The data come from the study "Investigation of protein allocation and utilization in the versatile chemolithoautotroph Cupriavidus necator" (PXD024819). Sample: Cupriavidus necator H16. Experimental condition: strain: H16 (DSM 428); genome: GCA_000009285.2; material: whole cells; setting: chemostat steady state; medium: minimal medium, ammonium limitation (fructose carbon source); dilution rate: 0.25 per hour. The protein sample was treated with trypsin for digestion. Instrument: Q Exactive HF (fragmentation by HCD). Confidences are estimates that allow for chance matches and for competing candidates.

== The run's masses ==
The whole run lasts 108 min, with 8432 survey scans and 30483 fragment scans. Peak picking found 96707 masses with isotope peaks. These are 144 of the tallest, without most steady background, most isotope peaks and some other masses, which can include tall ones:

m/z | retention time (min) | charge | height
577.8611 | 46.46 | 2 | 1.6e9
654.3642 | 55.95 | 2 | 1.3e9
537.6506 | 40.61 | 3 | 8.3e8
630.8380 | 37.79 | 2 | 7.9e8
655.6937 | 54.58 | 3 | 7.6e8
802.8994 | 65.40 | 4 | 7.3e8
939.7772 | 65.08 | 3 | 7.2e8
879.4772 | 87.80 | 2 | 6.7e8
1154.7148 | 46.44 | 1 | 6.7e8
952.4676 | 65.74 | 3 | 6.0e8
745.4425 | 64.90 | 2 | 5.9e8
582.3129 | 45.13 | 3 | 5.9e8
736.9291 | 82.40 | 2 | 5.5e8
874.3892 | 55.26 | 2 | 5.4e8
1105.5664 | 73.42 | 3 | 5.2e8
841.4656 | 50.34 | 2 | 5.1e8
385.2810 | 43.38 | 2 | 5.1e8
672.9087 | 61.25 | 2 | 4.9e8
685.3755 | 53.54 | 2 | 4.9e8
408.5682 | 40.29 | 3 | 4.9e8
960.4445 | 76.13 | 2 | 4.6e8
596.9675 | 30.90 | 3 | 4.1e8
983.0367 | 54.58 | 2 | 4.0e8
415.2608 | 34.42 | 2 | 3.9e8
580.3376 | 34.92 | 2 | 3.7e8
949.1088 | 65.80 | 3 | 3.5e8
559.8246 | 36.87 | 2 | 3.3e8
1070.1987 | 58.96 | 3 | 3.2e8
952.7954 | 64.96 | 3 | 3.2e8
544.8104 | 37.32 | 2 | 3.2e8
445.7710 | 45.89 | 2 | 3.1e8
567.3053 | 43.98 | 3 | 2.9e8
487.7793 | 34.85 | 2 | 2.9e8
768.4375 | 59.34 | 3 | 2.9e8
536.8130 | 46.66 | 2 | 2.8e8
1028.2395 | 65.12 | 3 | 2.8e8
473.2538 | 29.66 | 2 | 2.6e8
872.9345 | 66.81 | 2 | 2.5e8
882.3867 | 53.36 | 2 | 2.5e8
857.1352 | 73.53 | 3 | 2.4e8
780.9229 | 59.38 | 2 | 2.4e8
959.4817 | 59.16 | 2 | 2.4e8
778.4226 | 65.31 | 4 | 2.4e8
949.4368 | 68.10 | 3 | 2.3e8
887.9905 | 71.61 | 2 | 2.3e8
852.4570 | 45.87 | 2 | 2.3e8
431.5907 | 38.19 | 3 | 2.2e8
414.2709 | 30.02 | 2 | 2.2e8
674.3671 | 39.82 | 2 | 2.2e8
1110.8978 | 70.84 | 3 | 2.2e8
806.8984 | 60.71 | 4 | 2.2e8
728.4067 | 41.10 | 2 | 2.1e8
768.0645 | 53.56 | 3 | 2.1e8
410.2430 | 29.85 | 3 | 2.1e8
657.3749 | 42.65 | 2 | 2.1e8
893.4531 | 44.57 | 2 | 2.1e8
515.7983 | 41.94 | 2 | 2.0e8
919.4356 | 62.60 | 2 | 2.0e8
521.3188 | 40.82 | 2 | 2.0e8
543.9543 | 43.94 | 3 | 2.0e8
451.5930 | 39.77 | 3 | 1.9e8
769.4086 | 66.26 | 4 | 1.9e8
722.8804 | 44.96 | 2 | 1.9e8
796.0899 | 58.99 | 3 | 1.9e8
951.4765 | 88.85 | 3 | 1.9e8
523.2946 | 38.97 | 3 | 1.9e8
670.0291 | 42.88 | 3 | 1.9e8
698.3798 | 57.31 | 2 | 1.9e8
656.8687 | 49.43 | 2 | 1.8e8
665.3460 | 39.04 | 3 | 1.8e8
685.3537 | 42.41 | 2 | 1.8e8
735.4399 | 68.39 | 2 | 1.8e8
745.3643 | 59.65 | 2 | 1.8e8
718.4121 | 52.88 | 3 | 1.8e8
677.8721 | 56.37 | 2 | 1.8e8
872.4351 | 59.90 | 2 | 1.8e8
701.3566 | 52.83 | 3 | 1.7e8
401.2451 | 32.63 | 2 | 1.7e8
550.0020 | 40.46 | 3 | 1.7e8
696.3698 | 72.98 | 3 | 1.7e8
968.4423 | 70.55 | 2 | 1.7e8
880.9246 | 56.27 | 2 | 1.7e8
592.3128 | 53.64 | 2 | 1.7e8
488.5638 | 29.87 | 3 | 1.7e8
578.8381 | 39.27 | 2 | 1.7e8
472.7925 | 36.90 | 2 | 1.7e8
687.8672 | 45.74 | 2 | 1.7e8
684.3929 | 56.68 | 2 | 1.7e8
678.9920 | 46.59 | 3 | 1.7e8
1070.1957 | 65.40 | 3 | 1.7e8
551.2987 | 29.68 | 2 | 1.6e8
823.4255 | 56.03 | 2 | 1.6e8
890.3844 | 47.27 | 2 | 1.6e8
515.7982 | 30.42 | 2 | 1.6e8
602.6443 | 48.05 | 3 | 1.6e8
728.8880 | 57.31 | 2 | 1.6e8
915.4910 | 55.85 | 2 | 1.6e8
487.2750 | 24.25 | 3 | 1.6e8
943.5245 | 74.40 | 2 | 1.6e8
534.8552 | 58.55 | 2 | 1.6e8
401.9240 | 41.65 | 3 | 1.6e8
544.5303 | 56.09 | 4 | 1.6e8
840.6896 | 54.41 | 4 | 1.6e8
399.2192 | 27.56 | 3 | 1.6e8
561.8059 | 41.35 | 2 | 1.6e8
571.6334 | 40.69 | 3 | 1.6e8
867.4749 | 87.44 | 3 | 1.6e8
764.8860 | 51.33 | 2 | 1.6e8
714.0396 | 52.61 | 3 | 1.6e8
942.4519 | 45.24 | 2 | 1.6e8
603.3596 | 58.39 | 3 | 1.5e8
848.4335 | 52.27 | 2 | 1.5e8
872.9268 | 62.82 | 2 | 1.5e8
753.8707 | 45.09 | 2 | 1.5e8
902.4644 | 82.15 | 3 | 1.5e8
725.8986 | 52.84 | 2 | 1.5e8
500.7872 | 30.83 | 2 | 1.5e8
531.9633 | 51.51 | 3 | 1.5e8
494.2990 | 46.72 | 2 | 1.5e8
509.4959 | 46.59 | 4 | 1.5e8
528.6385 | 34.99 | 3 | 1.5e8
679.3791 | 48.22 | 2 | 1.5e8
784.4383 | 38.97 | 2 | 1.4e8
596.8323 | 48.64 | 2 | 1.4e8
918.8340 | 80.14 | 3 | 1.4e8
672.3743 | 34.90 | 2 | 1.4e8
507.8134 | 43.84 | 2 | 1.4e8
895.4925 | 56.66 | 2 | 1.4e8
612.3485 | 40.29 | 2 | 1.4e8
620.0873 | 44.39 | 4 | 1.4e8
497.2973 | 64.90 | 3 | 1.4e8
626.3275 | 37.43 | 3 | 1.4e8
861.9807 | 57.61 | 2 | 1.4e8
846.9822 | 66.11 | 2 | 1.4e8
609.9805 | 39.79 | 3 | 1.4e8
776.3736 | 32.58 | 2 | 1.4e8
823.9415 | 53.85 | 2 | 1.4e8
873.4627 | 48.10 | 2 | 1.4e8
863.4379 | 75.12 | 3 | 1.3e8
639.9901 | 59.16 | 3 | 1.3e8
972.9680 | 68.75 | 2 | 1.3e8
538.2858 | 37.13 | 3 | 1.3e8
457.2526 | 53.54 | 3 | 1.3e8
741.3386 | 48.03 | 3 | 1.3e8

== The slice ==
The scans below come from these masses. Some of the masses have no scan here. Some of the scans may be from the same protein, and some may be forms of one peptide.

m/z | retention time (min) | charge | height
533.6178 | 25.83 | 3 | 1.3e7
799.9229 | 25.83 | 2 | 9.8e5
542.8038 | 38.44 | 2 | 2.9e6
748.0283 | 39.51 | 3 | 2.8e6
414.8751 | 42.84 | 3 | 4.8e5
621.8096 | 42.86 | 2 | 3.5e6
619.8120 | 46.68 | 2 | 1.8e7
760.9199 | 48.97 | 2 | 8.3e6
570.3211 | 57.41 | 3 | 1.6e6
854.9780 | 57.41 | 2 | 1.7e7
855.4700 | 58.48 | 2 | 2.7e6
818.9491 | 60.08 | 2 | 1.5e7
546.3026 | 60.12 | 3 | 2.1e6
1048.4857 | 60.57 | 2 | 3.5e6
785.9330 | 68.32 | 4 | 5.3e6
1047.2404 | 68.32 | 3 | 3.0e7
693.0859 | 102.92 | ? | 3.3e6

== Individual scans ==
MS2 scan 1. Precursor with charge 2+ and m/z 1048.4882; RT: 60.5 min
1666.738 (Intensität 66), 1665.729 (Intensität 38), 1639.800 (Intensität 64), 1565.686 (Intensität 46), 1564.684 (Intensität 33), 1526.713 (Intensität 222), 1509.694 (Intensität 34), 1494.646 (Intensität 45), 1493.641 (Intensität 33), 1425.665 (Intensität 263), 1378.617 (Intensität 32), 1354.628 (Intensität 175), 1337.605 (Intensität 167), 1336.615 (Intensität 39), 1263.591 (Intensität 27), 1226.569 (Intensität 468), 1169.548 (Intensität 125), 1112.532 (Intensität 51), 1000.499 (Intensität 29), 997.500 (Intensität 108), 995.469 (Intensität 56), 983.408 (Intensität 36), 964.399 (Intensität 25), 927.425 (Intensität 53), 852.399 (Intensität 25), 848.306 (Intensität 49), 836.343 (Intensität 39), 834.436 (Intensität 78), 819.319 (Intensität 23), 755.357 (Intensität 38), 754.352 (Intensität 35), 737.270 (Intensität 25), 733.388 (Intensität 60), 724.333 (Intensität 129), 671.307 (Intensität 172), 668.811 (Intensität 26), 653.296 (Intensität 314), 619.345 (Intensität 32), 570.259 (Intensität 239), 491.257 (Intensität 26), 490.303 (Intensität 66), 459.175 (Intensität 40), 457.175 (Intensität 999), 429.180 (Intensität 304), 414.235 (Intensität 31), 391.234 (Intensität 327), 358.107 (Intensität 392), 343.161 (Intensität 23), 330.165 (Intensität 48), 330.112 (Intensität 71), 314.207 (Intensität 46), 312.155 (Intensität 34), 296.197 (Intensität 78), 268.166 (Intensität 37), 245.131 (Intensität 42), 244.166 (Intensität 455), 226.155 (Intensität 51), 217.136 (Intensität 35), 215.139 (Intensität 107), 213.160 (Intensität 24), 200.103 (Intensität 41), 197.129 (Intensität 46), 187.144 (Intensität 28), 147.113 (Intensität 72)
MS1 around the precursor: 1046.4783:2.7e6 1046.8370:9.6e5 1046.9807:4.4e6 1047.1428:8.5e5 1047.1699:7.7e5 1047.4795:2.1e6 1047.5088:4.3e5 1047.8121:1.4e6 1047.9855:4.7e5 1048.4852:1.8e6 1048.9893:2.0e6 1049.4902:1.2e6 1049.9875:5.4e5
Peak assignments:
m/z 147.113: y1
m/z 187.144: internal LT-CO
m/z 197.129: internal LT-H2O
m/z 200.103: internal AQ
m/z 213.160: internal VL
m/z 215.139: internal LT
m/z 226.155: y2-H2O
m/z 244.166: y2
m/z 245.131: internal FP
m/z 296.197: internal VLT-H2O
m/z 314.207: internal VLT
m/z 330.112: a3
m/z 343.161: internal NEV
m/z 358.107: b3
m/z 391.234: y3
m/z 414.235: internal LTAQ
m/z 429.180: a4
m/z 457.175: b4
m/z 490.303: y4
m/z 570.259: b5
m/z 619.345: y5
m/z 653.296: b6-H2O
m/z 668.811: y12-H2O^2+
m/z 671.307: b6
m/z 724.333: b7-H2O
m/z 733.388: y6
m/z 834.436: y7
m/z 852.399: b8-H2O
m/z 927.425: b9
m/z 997.500: y8
m/z 1112.532: y9
m/z 1169.548: y10
m/z 1226.569: y11
m/z 1336.615: y12-H2O
m/z 1337.605: y12-NH3
m/z 1354.628: y12
m/z 1425.665: y13
m/z 1509.694: y14-NH3
m/z 1526.713: y14
m/z 1639.800: y15
Rank 1: C(pyrocam)DVVLTAQGGDYTNEVFPK - likely, 70%
From: Aspartate-semialdehyde dehydrogenase (asd, Q0K8H1), if the peptide is right

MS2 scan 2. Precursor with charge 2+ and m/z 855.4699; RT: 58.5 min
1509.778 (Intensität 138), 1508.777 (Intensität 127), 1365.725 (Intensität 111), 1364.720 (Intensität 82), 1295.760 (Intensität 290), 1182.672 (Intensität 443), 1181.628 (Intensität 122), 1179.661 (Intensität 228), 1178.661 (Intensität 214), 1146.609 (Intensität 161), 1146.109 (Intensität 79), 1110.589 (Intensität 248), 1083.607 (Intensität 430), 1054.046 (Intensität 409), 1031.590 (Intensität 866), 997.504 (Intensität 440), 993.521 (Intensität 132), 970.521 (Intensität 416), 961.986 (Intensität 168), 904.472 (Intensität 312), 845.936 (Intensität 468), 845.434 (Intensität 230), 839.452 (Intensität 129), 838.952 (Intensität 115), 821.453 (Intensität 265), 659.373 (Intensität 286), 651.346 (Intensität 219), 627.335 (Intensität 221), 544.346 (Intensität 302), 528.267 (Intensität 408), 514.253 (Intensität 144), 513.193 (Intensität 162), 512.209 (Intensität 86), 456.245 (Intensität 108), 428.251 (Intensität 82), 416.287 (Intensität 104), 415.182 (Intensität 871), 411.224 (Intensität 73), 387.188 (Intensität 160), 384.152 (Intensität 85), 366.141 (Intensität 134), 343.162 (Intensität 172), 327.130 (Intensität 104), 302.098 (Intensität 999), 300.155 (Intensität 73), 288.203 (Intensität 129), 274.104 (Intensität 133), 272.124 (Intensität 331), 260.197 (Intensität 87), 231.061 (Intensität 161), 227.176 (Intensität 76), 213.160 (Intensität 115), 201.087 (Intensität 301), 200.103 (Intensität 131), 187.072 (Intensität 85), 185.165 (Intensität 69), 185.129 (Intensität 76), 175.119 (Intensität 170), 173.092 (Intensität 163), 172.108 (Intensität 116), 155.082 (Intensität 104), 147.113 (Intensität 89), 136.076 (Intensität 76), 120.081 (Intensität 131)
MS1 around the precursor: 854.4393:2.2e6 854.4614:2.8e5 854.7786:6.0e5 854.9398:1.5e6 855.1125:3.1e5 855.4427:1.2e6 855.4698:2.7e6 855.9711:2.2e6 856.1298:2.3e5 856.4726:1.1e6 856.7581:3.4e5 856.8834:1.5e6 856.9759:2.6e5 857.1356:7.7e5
Peak assignments:
m/z 147.113: y1
m/z 231.061: b2
m/z 260.197: y2
m/z 274.104: a3
m/z 300.155: internal DAI
m/z 302.098: b3
m/z 343.162: internal VN(deam)Q
m/z 387.188: a4
m/z 415.182: b4
m/z 416.287: y4
m/z 428.251: y8^2+
m/z 528.267: b5
m/z 544.346: y5
m/z 627.335: b6
m/z 659.373: y6
m/z 970.521: y9
m/z 1083.607: y10
m/z 1182.672: y11
m/z 1295.760: y12
Rank 1: DDAIIVLDPVN(deam)QGVIK - confident, 99%
From: Aspartate-semialdehyde dehydrogenase (asd, Q0K8H1)

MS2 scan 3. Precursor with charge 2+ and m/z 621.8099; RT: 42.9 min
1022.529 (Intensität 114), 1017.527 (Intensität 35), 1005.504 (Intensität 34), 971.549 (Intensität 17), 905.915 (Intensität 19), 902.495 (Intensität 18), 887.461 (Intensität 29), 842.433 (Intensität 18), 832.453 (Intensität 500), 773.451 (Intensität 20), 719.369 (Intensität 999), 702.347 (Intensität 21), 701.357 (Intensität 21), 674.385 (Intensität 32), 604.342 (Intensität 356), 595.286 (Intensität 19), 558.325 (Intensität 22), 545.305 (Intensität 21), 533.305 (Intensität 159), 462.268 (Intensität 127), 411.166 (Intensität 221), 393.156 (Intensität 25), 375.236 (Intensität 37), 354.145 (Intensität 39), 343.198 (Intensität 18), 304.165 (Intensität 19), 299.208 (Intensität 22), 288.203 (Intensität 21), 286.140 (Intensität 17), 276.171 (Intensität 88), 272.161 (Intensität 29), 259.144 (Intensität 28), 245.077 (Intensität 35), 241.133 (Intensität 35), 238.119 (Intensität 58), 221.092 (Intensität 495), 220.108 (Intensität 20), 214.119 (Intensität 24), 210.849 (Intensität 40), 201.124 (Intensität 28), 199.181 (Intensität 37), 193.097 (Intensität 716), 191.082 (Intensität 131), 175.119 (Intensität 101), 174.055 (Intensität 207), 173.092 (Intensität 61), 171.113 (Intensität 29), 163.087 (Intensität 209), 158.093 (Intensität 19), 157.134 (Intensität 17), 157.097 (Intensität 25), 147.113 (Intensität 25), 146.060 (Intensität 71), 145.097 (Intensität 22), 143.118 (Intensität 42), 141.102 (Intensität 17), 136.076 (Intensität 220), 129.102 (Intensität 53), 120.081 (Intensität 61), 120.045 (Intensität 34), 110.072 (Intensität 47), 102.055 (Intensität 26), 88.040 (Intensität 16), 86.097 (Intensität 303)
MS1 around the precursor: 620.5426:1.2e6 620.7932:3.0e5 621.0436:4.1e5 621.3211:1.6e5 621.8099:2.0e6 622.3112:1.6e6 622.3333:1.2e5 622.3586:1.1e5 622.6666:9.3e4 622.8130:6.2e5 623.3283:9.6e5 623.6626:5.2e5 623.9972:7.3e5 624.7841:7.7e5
Peak assignments:
m/z 86.097: imm(L/I)
m/z 88.040: imm(D)
m/z 136.076: imm(Y)
m/z 158.093: y1-NH3
m/z 175.119: y1
m/z 193.097: a2
m/z 201.124: internal SL
m/z 221.092: b2
m/z 276.171: internal W(kyn)I-CO
m/z 288.203: y2
m/z 304.165: internal W(kyn)I
m/z 354.145: internal YW(kyn)
m/z 375.236: y3
m/z 393.156: b3-H2O
m/z 411.166: b3
m/z 462.268: y4
m/z 533.305: y5
m/z 604.342: y6
m/z 701.357: y7-H2O
m/z 702.347: y7-NH3
m/z 719.369: y7
m/z 832.453: y8
m/z 1005.504: y9-NH3
m/z 1022.529: y9
Rank 1: GYW(kyn)IDAASSLR - probable, 90%
From: Aspartate-semialdehyde dehydrogenase (asd, Q0K8H1)

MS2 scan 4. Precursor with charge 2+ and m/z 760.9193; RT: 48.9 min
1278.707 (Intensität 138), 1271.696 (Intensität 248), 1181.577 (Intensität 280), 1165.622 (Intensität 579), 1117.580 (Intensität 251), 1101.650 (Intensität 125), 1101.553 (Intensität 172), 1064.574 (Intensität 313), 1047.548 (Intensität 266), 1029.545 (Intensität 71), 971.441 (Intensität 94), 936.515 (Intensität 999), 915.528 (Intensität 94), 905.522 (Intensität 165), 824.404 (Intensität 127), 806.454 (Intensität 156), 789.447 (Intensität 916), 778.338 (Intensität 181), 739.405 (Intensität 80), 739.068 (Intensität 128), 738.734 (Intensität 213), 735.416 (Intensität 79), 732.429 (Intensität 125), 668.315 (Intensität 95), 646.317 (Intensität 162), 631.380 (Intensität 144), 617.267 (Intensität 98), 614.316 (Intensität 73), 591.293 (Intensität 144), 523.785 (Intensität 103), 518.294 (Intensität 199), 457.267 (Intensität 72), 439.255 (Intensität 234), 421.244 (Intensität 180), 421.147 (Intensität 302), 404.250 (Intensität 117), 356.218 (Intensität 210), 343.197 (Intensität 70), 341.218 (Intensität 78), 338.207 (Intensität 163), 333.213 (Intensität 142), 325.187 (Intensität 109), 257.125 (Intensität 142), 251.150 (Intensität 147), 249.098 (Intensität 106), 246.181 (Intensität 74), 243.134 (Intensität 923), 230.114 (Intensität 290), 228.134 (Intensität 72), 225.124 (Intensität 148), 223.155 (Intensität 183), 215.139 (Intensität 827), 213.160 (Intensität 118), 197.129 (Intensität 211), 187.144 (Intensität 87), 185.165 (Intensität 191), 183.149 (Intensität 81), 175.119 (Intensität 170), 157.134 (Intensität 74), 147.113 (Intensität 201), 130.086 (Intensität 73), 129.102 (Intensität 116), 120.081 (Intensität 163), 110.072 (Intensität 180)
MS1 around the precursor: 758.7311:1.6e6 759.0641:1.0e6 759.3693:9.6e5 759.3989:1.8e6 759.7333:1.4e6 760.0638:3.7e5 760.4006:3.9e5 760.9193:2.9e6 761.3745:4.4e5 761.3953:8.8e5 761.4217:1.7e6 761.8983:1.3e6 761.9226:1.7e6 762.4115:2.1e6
Peak assignments:
m/z 120.081: imm(F)
m/z 129.102: y1-H2O
m/z 130.086: y1-NH3
m/z 147.113: y1
m/z 215.139: a2
m/z 225.124: b2-H2O
m/z 228.134: internal LN
m/z 230.114: internal TQ
m/z 243.134: b2
m/z 246.181: y2
m/z 325.187: internal LTQ-H2O
m/z 333.213: y3
m/z 338.207: b3-H2O
m/z 343.197: internal LTQ
m/z 356.218: b3
m/z 404.250: y4
m/z 439.255: b4-H2O
m/z 457.267: b4
m/z 518.294: y5
m/z 523.785: y10-H2O^2+
m/z 631.380: y6
m/z 732.429: y7
m/z 789.447: y8
m/z 936.515: y9
m/z 1047.548: y10-NH3
m/z 1064.574: y10
m/z 1117.580: b10
m/z 1165.622: y11
m/z 1278.707: y12
Rank 1: ELLTQFGTLNASVK - confident, 99%
From: Aspartate-semialdehyde dehydrogenase (asd, Q0K8H1)

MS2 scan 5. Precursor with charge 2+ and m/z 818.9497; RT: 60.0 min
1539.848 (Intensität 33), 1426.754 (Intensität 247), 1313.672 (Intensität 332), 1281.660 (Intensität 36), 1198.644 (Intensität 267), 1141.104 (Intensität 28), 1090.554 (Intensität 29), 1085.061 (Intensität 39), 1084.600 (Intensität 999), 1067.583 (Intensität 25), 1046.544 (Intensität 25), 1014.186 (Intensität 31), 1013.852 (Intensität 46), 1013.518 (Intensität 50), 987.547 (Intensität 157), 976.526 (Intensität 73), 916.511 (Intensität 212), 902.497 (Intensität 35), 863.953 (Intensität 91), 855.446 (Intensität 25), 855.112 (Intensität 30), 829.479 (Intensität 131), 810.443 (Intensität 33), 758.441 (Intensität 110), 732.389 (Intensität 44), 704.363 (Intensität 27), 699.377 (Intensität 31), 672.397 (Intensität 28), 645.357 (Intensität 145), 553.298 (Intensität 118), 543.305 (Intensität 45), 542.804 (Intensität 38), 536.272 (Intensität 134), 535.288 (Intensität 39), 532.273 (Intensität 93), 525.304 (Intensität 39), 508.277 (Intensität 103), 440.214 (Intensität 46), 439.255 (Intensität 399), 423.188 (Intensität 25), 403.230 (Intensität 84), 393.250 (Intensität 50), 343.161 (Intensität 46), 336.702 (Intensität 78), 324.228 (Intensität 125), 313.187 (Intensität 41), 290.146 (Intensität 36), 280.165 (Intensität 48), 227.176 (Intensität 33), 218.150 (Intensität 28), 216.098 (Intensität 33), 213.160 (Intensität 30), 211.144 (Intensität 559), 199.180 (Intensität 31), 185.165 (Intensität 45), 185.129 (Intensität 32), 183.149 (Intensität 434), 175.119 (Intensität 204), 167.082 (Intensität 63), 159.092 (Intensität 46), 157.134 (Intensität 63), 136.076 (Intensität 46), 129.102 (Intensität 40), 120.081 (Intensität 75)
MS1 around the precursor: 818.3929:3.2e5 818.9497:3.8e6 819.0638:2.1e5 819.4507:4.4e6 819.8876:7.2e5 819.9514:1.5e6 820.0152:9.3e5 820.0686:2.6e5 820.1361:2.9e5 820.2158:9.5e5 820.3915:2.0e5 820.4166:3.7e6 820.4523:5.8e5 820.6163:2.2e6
Peak assignments:
m/z 157.134: internal AI-CO
m/z 175.119: y1
m/z 183.149: a2
m/z 185.129: internal AI
m/z 199.180: internal LL-CO
m/z 211.144: b2
m/z 227.176: internal LL
m/z 290.146: y2
m/z 324.228: b3
m/z 343.161: internal LDN
m/z 403.230: y3
m/z 439.255: b4
m/z 440.214: internal LDNP
m/z 525.304: a5
m/z 532.273: y4
m/z 535.288: b5-H2O
m/z 536.272: b5-NH3
m/z 542.804: y10^2+
m/z 543.305: y10^2+ isotope
m/z 553.298: b5
m/z 645.357: y5
m/z 704.363: b7-NH3
m/z 758.441: y6
m/z 810.443: p-NH3^2+
m/z 829.479: y7
m/z 916.511: y8
m/z 987.547: y9
m/z 1067.583: y10-NH3
m/z 1084.600: y10
m/z 1198.644: y11
m/z 1313.672: y12
m/z 1426.754: y13
m/z 1539.848: y14
Rank 1: PLLDNPASAILEIDR - confident, 99%
From: Aspartate-semialdehyde dehydrogenase (asd, Q0K8H1)

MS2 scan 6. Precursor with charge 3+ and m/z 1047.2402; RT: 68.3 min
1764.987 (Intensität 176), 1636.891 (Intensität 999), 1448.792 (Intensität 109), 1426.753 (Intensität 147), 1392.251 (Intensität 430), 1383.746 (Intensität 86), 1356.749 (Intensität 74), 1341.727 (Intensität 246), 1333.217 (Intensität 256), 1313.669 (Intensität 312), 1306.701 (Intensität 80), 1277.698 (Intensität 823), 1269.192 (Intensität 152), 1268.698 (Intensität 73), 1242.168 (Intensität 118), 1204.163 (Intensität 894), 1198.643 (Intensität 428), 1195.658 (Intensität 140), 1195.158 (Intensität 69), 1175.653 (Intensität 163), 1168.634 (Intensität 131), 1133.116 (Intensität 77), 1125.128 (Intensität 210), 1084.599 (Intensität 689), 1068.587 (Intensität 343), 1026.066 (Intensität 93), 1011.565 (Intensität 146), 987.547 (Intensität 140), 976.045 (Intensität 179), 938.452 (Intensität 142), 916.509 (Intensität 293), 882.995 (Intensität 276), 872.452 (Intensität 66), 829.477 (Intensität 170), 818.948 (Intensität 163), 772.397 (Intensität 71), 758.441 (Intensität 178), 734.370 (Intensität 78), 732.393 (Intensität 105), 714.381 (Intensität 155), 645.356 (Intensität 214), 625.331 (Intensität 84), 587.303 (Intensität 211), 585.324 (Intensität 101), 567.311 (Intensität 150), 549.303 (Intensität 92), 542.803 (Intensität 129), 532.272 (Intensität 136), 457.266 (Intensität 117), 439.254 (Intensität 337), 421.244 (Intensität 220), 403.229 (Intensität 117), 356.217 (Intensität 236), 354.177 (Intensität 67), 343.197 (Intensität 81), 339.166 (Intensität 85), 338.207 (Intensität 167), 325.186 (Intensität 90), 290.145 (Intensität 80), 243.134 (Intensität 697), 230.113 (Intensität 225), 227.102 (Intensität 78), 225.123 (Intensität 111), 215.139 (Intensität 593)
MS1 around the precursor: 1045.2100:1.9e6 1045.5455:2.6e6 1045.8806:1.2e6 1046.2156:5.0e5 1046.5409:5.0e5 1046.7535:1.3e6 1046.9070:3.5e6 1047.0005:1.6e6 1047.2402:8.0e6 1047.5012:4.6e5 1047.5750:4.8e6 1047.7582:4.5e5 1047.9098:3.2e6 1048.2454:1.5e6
Peak assignments:
m/z 215.139: a2
m/z 225.123: b2-H2O
m/z 230.113: internal TQ
m/z 243.134: b2
m/z 290.145: y2
m/z 325.186: internal LTQ-H2O
m/z 338.207: b3-H2O
m/z 343.197: internal LTQ
m/z 356.217: b3
m/z 403.229: y3
m/z 439.254: b4-H2O
m/z 457.266: b4
m/z 532.272: y4
m/z 542.803: y10^2+
m/z 567.311: b5-H2O
m/z 585.324: b5
m/z 645.356: y5
m/z 714.381: b6-H2O
m/z 732.393: b6
m/z 758.441: y6
m/z 818.948: y15^2+
m/z 829.477: y7
m/z 872.452: b8-H2O
m/z 882.995: y16^2+
m/z 916.509: y8
m/z 976.045: y18^2+
m/z 987.547: y9
m/z 1011.565: y19^2+
m/z 1068.587: y20^2+
m/z 1084.599: y10
m/z 1125.128: y21^2+
m/z 1175.653: y22^2+
m/z 1195.158: y23-H2O^2+
m/z 1195.658: y23-NH3^2+
m/z 1198.643: y11
m/z 1204.163: y23^2+
m/z 1268.698: y24-H2O^2+
m/z 1269.192: y24-NH3^2+
m/z 1277.698: y24^2+
m/z 1313.669: y12
m/z 1333.217: y25-NH3^2+
m/z 1341.727: y25^2+
m/z 1383.746: y26-NH3^2+
m/z 1392.251: y26^2+
m/z 1426.753: y13
m/z 1448.792: y27^2+
m/z 1636.891: y15
m/z 1764.987: y16
Rank 1: ELLTQFGTLNASVKPLLDNPASAILEIDR via the M+1 peak - confident, 99%
From: Aspartate-semialdehyde dehydrogenase (asd, Q0K8H1)

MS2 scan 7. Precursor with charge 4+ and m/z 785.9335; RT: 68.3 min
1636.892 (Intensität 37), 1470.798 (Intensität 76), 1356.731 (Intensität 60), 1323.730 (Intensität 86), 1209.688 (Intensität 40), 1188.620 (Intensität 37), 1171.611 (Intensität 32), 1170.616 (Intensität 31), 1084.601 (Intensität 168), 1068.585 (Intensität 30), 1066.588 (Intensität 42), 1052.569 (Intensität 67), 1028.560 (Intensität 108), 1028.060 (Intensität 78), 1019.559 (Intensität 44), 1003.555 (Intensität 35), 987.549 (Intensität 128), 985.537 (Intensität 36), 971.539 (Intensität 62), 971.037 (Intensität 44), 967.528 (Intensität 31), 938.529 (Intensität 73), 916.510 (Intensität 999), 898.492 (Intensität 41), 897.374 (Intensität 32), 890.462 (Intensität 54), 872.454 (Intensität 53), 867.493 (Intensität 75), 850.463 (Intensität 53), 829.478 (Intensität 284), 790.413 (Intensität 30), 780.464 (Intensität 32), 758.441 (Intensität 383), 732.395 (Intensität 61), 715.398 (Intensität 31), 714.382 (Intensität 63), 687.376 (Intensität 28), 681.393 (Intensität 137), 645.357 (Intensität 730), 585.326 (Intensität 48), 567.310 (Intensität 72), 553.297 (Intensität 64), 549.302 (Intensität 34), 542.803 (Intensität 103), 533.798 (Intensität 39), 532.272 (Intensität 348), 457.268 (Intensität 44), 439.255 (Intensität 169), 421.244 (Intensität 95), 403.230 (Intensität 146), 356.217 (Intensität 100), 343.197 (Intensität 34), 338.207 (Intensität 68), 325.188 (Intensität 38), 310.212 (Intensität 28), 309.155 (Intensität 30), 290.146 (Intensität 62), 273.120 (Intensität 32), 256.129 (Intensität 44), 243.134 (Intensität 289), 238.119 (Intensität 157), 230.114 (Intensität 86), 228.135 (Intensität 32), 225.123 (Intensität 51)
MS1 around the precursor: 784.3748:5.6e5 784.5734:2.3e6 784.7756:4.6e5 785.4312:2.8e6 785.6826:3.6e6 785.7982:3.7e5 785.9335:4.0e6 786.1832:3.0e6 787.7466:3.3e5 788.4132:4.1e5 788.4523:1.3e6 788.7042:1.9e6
Peak assignments:
m/z 225.123: b2-H2O
m/z 228.135: internal LN
m/z 230.114: internal TQ
m/z 238.119: internal PAS-H2O
m/z 243.134: b2
m/z 256.129: internal PAS
m/z 273.120: y2-NH3
m/z 290.146: y2
m/z 325.188: internal LTQ-H2O
m/z 338.207: b3-H2O
m/z 343.197: internal LTQ
m/z 356.217: b3
m/z 403.230: y3
m/z 439.255: b4-H2O
m/z 457.268: b4
m/z 532.272: y4
m/z 533.798: y10-H2O^2+
m/z 542.803: y10^2+
m/z 553.297: internal PLLDN
m/z 567.310: b5-H2O
m/z 585.326: b5
m/z 645.357: y5
m/z 714.382: b6-H2O
m/z 732.395: b6
m/z 758.441: y6
m/z 829.478: y7
m/z 872.454: b8-H2O
m/z 890.462: b8
m/z 898.492: y8-H2O
m/z 916.510: y8
m/z 967.528: y18-NH3^2+
m/z 971.037: b18^2+
m/z 971.539: b18^2+ isotope
m/z 985.537: b9-H2O
m/z 987.549: y9
m/z 1003.555: b9
m/z 1028.060: b19^2+
m/z 1028.560: b19^2+ isotope
m/z 1066.588: y10-H2O
m/z 1068.585: y20^2+
m/z 1084.601: y10
m/z 1170.616: b11-H2O
m/z 1171.611: b11-H2O isotope
m/z 1188.620: b11
m/z 1636.892: y15
Rank 1: ELLTQFGTLNASVKPLLDNPASAILEIDR via the M+2 peak - confident, 99%
From: Aspartate-semialdehyde dehydrogenase (asd, Q0K8H1)

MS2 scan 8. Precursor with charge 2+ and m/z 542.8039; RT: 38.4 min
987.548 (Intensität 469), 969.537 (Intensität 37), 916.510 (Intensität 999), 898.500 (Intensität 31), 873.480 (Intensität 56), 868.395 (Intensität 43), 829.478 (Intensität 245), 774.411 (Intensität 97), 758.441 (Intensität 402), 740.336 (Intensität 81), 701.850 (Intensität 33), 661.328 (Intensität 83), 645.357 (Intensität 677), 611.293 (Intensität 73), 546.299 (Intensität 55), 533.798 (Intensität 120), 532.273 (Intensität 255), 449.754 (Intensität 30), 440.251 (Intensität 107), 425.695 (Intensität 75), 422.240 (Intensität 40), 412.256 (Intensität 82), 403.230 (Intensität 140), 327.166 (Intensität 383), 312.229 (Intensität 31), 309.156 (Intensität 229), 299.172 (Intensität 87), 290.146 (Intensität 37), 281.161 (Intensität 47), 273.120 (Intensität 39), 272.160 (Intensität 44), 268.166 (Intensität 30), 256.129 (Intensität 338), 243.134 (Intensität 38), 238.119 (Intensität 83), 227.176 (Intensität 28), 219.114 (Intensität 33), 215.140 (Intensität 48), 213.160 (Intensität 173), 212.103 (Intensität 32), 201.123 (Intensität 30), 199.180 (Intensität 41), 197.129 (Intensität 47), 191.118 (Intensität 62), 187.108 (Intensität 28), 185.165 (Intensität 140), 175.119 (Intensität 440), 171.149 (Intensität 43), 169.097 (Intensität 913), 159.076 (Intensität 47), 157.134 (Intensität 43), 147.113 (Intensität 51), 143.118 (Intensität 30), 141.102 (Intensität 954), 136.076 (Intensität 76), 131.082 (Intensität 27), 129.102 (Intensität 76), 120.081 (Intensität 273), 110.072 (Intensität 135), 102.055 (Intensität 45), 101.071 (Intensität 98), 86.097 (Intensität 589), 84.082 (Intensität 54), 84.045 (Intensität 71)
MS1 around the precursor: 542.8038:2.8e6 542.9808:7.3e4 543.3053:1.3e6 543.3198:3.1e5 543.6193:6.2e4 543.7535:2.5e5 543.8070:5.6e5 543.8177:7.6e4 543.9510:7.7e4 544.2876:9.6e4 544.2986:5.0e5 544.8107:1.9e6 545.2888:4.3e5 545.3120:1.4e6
Compared with scan 5, this peptide measures about 552.29 Da lighter. Shared peaks include scan 5's y2, y3, y4, y5, y6, y7, y8 and y9.
Peak assignments:
m/z 84.045: imm(E-H2O)
m/z 86.097: imm(L/I)
m/z 102.055: imm(E)
m/z 131.082: internal AS-CO
m/z 141.102: a2
m/z 159.076: internal AS
m/z 169.097: b2
m/z 175.119: y1
m/z 199.180: internal IL-CO
m/z 215.140: internal LE-CO
m/z 227.176: internal IL
m/z 238.119: b3-H2O
m/z 243.134: internal LE
m/z 256.129: b3
m/z 272.160: internal SAI
m/z 273.120: y2-NH3
m/z 290.146: y2
m/z 299.172: a4
m/z 309.156: b4-H2O
m/z 327.166: b4
m/z 403.230: y3
m/z 412.256: a5
m/z 422.240: b5-H2O
m/z 440.251: b5
m/z 449.754: y8-H2O^2+
m/z 532.273: y4
m/z 533.798: p-H2O^2+
m/z 645.357: y5
m/z 758.441: y6
m/z 829.478: y7
m/z 898.500: y8-H2O
m/z 916.510: y8
m/z 969.537: y9-H2O
m/z 987.548: y9
Rank 1: PASAILEIDR - confident, 99%
From: Aspartate-semialdehyde dehydrogenase (asd, Q0K8H1)

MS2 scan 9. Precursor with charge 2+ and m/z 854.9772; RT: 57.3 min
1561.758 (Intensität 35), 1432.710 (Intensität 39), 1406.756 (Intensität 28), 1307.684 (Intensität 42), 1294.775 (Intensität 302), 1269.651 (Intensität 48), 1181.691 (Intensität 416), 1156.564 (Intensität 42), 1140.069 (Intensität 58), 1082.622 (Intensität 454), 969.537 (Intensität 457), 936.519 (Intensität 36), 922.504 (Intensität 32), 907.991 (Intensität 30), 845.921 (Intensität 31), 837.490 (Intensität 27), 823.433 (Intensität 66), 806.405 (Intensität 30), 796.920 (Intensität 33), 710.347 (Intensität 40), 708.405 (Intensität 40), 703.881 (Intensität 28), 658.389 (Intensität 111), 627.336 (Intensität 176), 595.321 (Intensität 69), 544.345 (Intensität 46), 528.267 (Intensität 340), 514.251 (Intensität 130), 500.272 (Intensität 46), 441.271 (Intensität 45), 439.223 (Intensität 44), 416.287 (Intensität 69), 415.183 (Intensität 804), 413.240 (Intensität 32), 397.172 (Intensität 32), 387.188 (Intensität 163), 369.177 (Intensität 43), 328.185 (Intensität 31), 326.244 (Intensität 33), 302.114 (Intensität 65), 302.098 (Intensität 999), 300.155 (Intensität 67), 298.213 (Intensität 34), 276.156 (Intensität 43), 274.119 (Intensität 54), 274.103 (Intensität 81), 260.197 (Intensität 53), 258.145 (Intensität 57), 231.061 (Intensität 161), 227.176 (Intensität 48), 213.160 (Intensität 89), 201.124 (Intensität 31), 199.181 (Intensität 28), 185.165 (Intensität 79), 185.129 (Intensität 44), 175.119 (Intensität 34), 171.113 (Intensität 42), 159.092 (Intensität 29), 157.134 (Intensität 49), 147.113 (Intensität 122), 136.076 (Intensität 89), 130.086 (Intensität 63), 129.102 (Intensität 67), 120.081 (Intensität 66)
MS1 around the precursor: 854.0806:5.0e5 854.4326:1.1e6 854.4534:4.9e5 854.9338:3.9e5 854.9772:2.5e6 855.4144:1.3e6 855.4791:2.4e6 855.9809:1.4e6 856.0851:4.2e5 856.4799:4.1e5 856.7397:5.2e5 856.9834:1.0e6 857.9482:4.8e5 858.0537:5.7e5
Against scan 2, this peptide measures about 0.99 Da lighter. Shared peaks include scan 2's b3, b4, b5, b6, y1, y2, y4 and y5. Shifted by that mass: scan 2's y6 to 658.389, y9 to 969.537, y10 to 1082.622, y11 to 1181.691, y12 to 1294.775.
Peak assignments:
m/z 129.102: y1-H2O
m/z 130.086: y1-NH3
m/z 147.113: y1
m/z 157.134: internal AI-CO
m/z 185.129: internal AI
m/z 185.165: internal IV-CO
m/z 199.181: internal II-CO
m/z 213.160: internal IV
m/z 227.176: internal II
m/z 231.061: b2
m/z 260.197: y2
m/z 274.103: a3
m/z 298.213: internal AII
m/z 300.155: internal DAI
m/z 302.098: b3
m/z 326.244: internal IIV
m/z 328.185: internal VLD
m/z 387.188: a4
m/z 397.172: b4-H2O
m/z 413.240: internal DAII
m/z 415.183: b4
m/z 416.287: y4
m/z 441.271: internal IVLD
m/z 500.272: a5
m/z 528.267: b5
m/z 544.345: y5
m/z 595.321: internal PVNQGV
m/z 627.336: b6
m/z 658.389: y6
m/z 837.490: y8-NH3
m/z 969.537: y9
m/z 1082.622: y10
m/z 1181.691: y11
m/z 1294.775: y12
Rank 1: DDAIIVLDPVNQGVIK - confident, 99%
From: Aspartate-semialdehyde dehydrogenase (asd, Q0K8H1)
Another precursor seems to contribute: DWVEELRVELYEK (2+), giving y2 276.156, b2 302.114, y7 936.519, b9 1156.564, b10 1269.651, y10 1307.684, y11 1406.756, b11 1432.710, b12 1561.758

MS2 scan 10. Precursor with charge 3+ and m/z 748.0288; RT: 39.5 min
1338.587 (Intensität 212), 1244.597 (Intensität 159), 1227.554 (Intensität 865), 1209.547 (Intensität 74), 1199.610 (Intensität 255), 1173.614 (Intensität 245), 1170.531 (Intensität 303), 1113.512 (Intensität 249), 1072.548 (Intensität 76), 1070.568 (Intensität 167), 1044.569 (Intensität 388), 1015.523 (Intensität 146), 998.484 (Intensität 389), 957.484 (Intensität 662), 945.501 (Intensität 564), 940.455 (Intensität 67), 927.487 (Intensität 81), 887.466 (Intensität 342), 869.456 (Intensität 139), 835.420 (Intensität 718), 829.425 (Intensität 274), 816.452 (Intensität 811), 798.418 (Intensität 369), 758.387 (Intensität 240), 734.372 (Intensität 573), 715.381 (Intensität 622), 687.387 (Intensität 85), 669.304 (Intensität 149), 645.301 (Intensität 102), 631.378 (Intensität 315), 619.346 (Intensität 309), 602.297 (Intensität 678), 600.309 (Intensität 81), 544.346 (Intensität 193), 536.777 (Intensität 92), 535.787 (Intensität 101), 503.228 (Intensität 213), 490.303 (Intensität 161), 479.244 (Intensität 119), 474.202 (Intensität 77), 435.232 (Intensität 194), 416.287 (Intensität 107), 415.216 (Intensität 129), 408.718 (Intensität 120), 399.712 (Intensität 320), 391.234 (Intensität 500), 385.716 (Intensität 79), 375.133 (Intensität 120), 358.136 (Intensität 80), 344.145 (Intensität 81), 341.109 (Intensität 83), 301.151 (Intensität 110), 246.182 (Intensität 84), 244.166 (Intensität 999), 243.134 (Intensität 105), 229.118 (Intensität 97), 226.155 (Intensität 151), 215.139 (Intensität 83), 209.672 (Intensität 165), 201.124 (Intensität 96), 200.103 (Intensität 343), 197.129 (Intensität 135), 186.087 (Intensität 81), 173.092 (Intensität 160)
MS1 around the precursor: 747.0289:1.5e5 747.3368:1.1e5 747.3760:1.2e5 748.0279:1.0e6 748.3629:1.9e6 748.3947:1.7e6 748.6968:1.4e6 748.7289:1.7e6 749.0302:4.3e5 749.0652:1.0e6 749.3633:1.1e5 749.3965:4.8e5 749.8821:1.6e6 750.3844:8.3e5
Peak assignments:
m/z 173.092: internal TA
m/z 186.087: internal QG
m/z 197.129: internal LT-H2O
m/z 200.103: internal AQ
m/z 201.124: internal EV-CO
m/z 215.139: internal LT
m/z 226.155: y2-H2O
m/z 229.118: internal EV
m/z 244.166: y2
m/z 301.151: internal TAQ
m/z 344.145: internal N(deam)EV
m/z 358.136: internal QGGD
m/z 375.133: internal C(cam)DV
m/z 391.234: y3
m/z 399.712: b7-H2O^2+
m/z 408.718: b7^2+
m/z 435.232: b8-H2O^2+
m/z 474.202: internal C(cam)DVV
m/z 490.303: y4
m/z 503.228: b4
m/z 536.777: b10^2+
m/z 602.297: b5
m/z 619.346: y5
m/z 669.304: y12-H2O^2+
m/z 687.387: a6
m/z 715.381: b6
m/z 734.372: y6
m/z 798.418: b7-H2O
m/z 835.420: y7
m/z 869.456: b8-H2O
m/z 887.466: b8
m/z 998.484: y8
m/z 1015.523: b9
m/z 1072.548: b10
m/z 1113.512: y9
m/z 1170.531: y10
m/z 1209.547: y11-H2O
m/z 1227.554: y11
m/z 1244.597: b12
m/z 1338.587: y12-NH3
Rank 1: KC(cam)DVVLTAQGGDYTN(deam)EVFPK - confident, 99%
From: Aspartate-semialdehyde dehydrogenase (asd, Q0K8H1)

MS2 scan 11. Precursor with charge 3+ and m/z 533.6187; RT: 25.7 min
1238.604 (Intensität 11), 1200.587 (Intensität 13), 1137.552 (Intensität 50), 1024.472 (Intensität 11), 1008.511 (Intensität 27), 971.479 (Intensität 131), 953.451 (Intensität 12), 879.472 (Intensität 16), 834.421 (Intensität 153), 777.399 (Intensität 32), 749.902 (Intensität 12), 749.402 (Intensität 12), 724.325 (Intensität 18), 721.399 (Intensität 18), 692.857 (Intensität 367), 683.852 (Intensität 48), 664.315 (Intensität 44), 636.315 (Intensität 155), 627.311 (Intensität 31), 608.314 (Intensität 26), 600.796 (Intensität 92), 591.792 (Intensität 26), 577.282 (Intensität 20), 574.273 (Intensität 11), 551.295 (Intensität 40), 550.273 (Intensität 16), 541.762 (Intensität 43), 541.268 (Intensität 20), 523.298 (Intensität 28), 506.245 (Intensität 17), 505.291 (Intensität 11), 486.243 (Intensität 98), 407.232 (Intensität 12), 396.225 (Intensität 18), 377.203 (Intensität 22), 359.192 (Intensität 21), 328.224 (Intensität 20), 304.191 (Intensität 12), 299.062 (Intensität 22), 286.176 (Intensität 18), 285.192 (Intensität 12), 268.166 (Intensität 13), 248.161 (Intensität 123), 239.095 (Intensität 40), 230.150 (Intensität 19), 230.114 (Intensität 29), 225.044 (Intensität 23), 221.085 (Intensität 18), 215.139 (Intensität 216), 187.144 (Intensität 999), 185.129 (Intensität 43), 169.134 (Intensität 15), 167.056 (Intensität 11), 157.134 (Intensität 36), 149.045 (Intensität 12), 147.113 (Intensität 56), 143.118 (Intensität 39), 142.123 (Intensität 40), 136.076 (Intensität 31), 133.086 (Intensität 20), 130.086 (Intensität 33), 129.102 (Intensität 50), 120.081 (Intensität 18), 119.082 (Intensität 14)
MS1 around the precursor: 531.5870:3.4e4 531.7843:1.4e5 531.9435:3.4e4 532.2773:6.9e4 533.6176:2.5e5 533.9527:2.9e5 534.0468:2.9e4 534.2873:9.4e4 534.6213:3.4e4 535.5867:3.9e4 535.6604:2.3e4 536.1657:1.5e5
Peak assignments:
m/z 129.102: y1-H2O
m/z 130.086: y1-NH3
m/z 147.113: y1
m/z 157.134: internal LA-CO
m/z 185.129: internal LA
m/z 187.144: a2
m/z 215.139: b2
m/z 230.114: internal TQ
m/z 230.150: y2-H2O
m/z 248.161: y2
m/z 268.166: internal LAT-H2O
m/z 286.176: internal LAT
m/z 328.224: b3
m/z 359.192: y3-H2O
m/z 377.203: y3
m/z 486.243: y9^2+
m/z 506.245: y4
m/z 541.268: y10-H2O^2+
m/z 541.762: y10-NH3^2+
m/z 550.273: y10^2+
m/z 577.282: y5
m/z 591.792: y11-H2O^2+
m/z 600.796: y11^2+
m/z 627.311: y12-H2O^2+
m/z 636.315: y12^2+
m/z 664.315: y6
m/z 683.852: y13-H2O^2+
m/z 692.857: y13^2+
m/z 749.402: y14^2+
m/z 749.902: y14^2+ isotope
m/z 777.399: y7
m/z 834.421: y8
m/z 971.479: y9
m/z 1200.587: y11
Rank 1: TILATQHGLSAEETK - confident, 99%
From: Aspartate-semialdehyde dehydrogenase (asd, Q0K8H1)

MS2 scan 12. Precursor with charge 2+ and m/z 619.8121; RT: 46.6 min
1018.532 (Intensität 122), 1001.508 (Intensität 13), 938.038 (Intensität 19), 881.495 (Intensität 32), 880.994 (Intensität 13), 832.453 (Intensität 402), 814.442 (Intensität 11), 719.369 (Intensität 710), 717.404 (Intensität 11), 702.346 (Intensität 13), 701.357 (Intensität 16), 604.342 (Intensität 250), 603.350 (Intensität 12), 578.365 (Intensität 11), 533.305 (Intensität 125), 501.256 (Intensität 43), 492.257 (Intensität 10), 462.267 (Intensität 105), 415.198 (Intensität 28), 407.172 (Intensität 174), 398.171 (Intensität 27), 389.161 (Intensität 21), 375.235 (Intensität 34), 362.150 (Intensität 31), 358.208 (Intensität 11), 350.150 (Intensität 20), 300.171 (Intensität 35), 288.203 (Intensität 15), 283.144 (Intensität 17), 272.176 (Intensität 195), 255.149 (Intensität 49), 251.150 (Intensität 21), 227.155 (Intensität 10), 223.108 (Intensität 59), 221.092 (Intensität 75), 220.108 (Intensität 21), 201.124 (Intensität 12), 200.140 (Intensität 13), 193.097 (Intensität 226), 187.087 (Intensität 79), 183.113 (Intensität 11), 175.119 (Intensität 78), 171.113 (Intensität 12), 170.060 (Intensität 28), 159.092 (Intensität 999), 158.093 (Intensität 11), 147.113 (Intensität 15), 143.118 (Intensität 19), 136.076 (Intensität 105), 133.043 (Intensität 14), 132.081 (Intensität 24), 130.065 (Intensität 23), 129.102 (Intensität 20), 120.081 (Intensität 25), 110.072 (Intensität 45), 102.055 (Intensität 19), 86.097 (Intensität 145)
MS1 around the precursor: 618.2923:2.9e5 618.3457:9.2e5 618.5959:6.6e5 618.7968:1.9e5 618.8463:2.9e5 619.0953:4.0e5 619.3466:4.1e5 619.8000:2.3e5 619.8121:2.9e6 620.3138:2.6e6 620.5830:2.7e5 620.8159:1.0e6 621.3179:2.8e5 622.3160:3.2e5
Relative to scan 3, this peptide measures about 4.00 Da lighter. Recurring here: scan 3's y1, y2, y3, y4, y5, y6, y7 and y8. Shifted by that mass: that scan's b3 to 407.172, y9 to 1018.532.
Peak assignments:
m/z 86.097: imm(L/I)
m/z 136.076: imm(Y)
m/z 158.093: y1-NH3
m/z 159.092: imm(W)
m/z 175.119: y1
m/z 183.113: internal SL-H2O
m/z 193.097: a2
m/z 201.124: internal SL
m/z 221.092: b2
m/z 272.176: internal WI-CO
m/z 288.203: y2
m/z 300.171: internal WI
m/z 350.150: internal YW
m/z 358.208: y3-NH3
m/z 375.235: y3
m/z 389.161: b3-H2O
m/z 407.172: b3
m/z 415.198: internal WID
m/z 462.267: y4
m/z 501.256: y9-NH3^2+
m/z 533.305: y5
m/z 604.342: y6
m/z 701.357: y7-H2O
m/z 702.346: y7-NH3
m/z 719.369: y7
m/z 814.442: y8-H2O
m/z 832.453: y8
m/z 1001.508: y9-NH3
m/z 1018.532: y9
Rank 1: GYWIDAASSLR - confident, 99%
From: Aspartate-semialdehyde dehydrogenase (asd, Q0K8H1)

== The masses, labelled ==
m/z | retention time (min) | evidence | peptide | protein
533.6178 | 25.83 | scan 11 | TILATQHGLSAEETK | asd
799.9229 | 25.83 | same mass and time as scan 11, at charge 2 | TILATQHGLSAEETK | asd
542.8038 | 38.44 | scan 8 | PASAILEIDR | asd
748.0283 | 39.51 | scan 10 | KC(cam)DVVLTAQGGDYTN(deam)EVFPK | asd
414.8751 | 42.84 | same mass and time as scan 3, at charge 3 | GYW(kyn)IDAASSLR | asd
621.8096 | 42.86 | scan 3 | GYW(kyn)IDAASSLR | asd
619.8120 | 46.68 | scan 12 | GYWIDAASSLR | asd
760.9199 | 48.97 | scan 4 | ELLTQFGTLNASVK | asd
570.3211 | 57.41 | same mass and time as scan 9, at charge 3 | DDAIIVLDPVNQGVIK | asd
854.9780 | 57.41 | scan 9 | DDAIIVLDPVNQGVIK | asd
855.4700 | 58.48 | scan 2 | DDAIIVLDPVN(deam)QGVIK | asd
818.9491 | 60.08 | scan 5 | PLLDNPASAILEIDR | asd
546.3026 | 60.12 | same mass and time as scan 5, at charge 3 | PLLDNPASAILEIDR | asd
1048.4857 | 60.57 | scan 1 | C(pyrocam)DVVLTAQGGDYTNEVFPK (uncertain) | asd, if the peptide is right
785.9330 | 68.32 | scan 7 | ELLTQFGTLNASVKPLLDNPASAILEIDR via the M+2 peak | asd
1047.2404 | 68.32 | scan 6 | ELLTQFGTLNASVKPLLDNPASAILEIDR via the M+1 peak | asd
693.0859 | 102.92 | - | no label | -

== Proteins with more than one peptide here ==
- Scans 2, 3, 4, 5, 6, 7, 8, 9, 10, 11 and 12: 8 peptides of Aspartate-semialdehyde dehydrogenase (asd, Q0K8H1). These scans cover residues 64-83, 91-101, 104-119 and 173-216 of its 378 residues. Scan 1 may belong here too.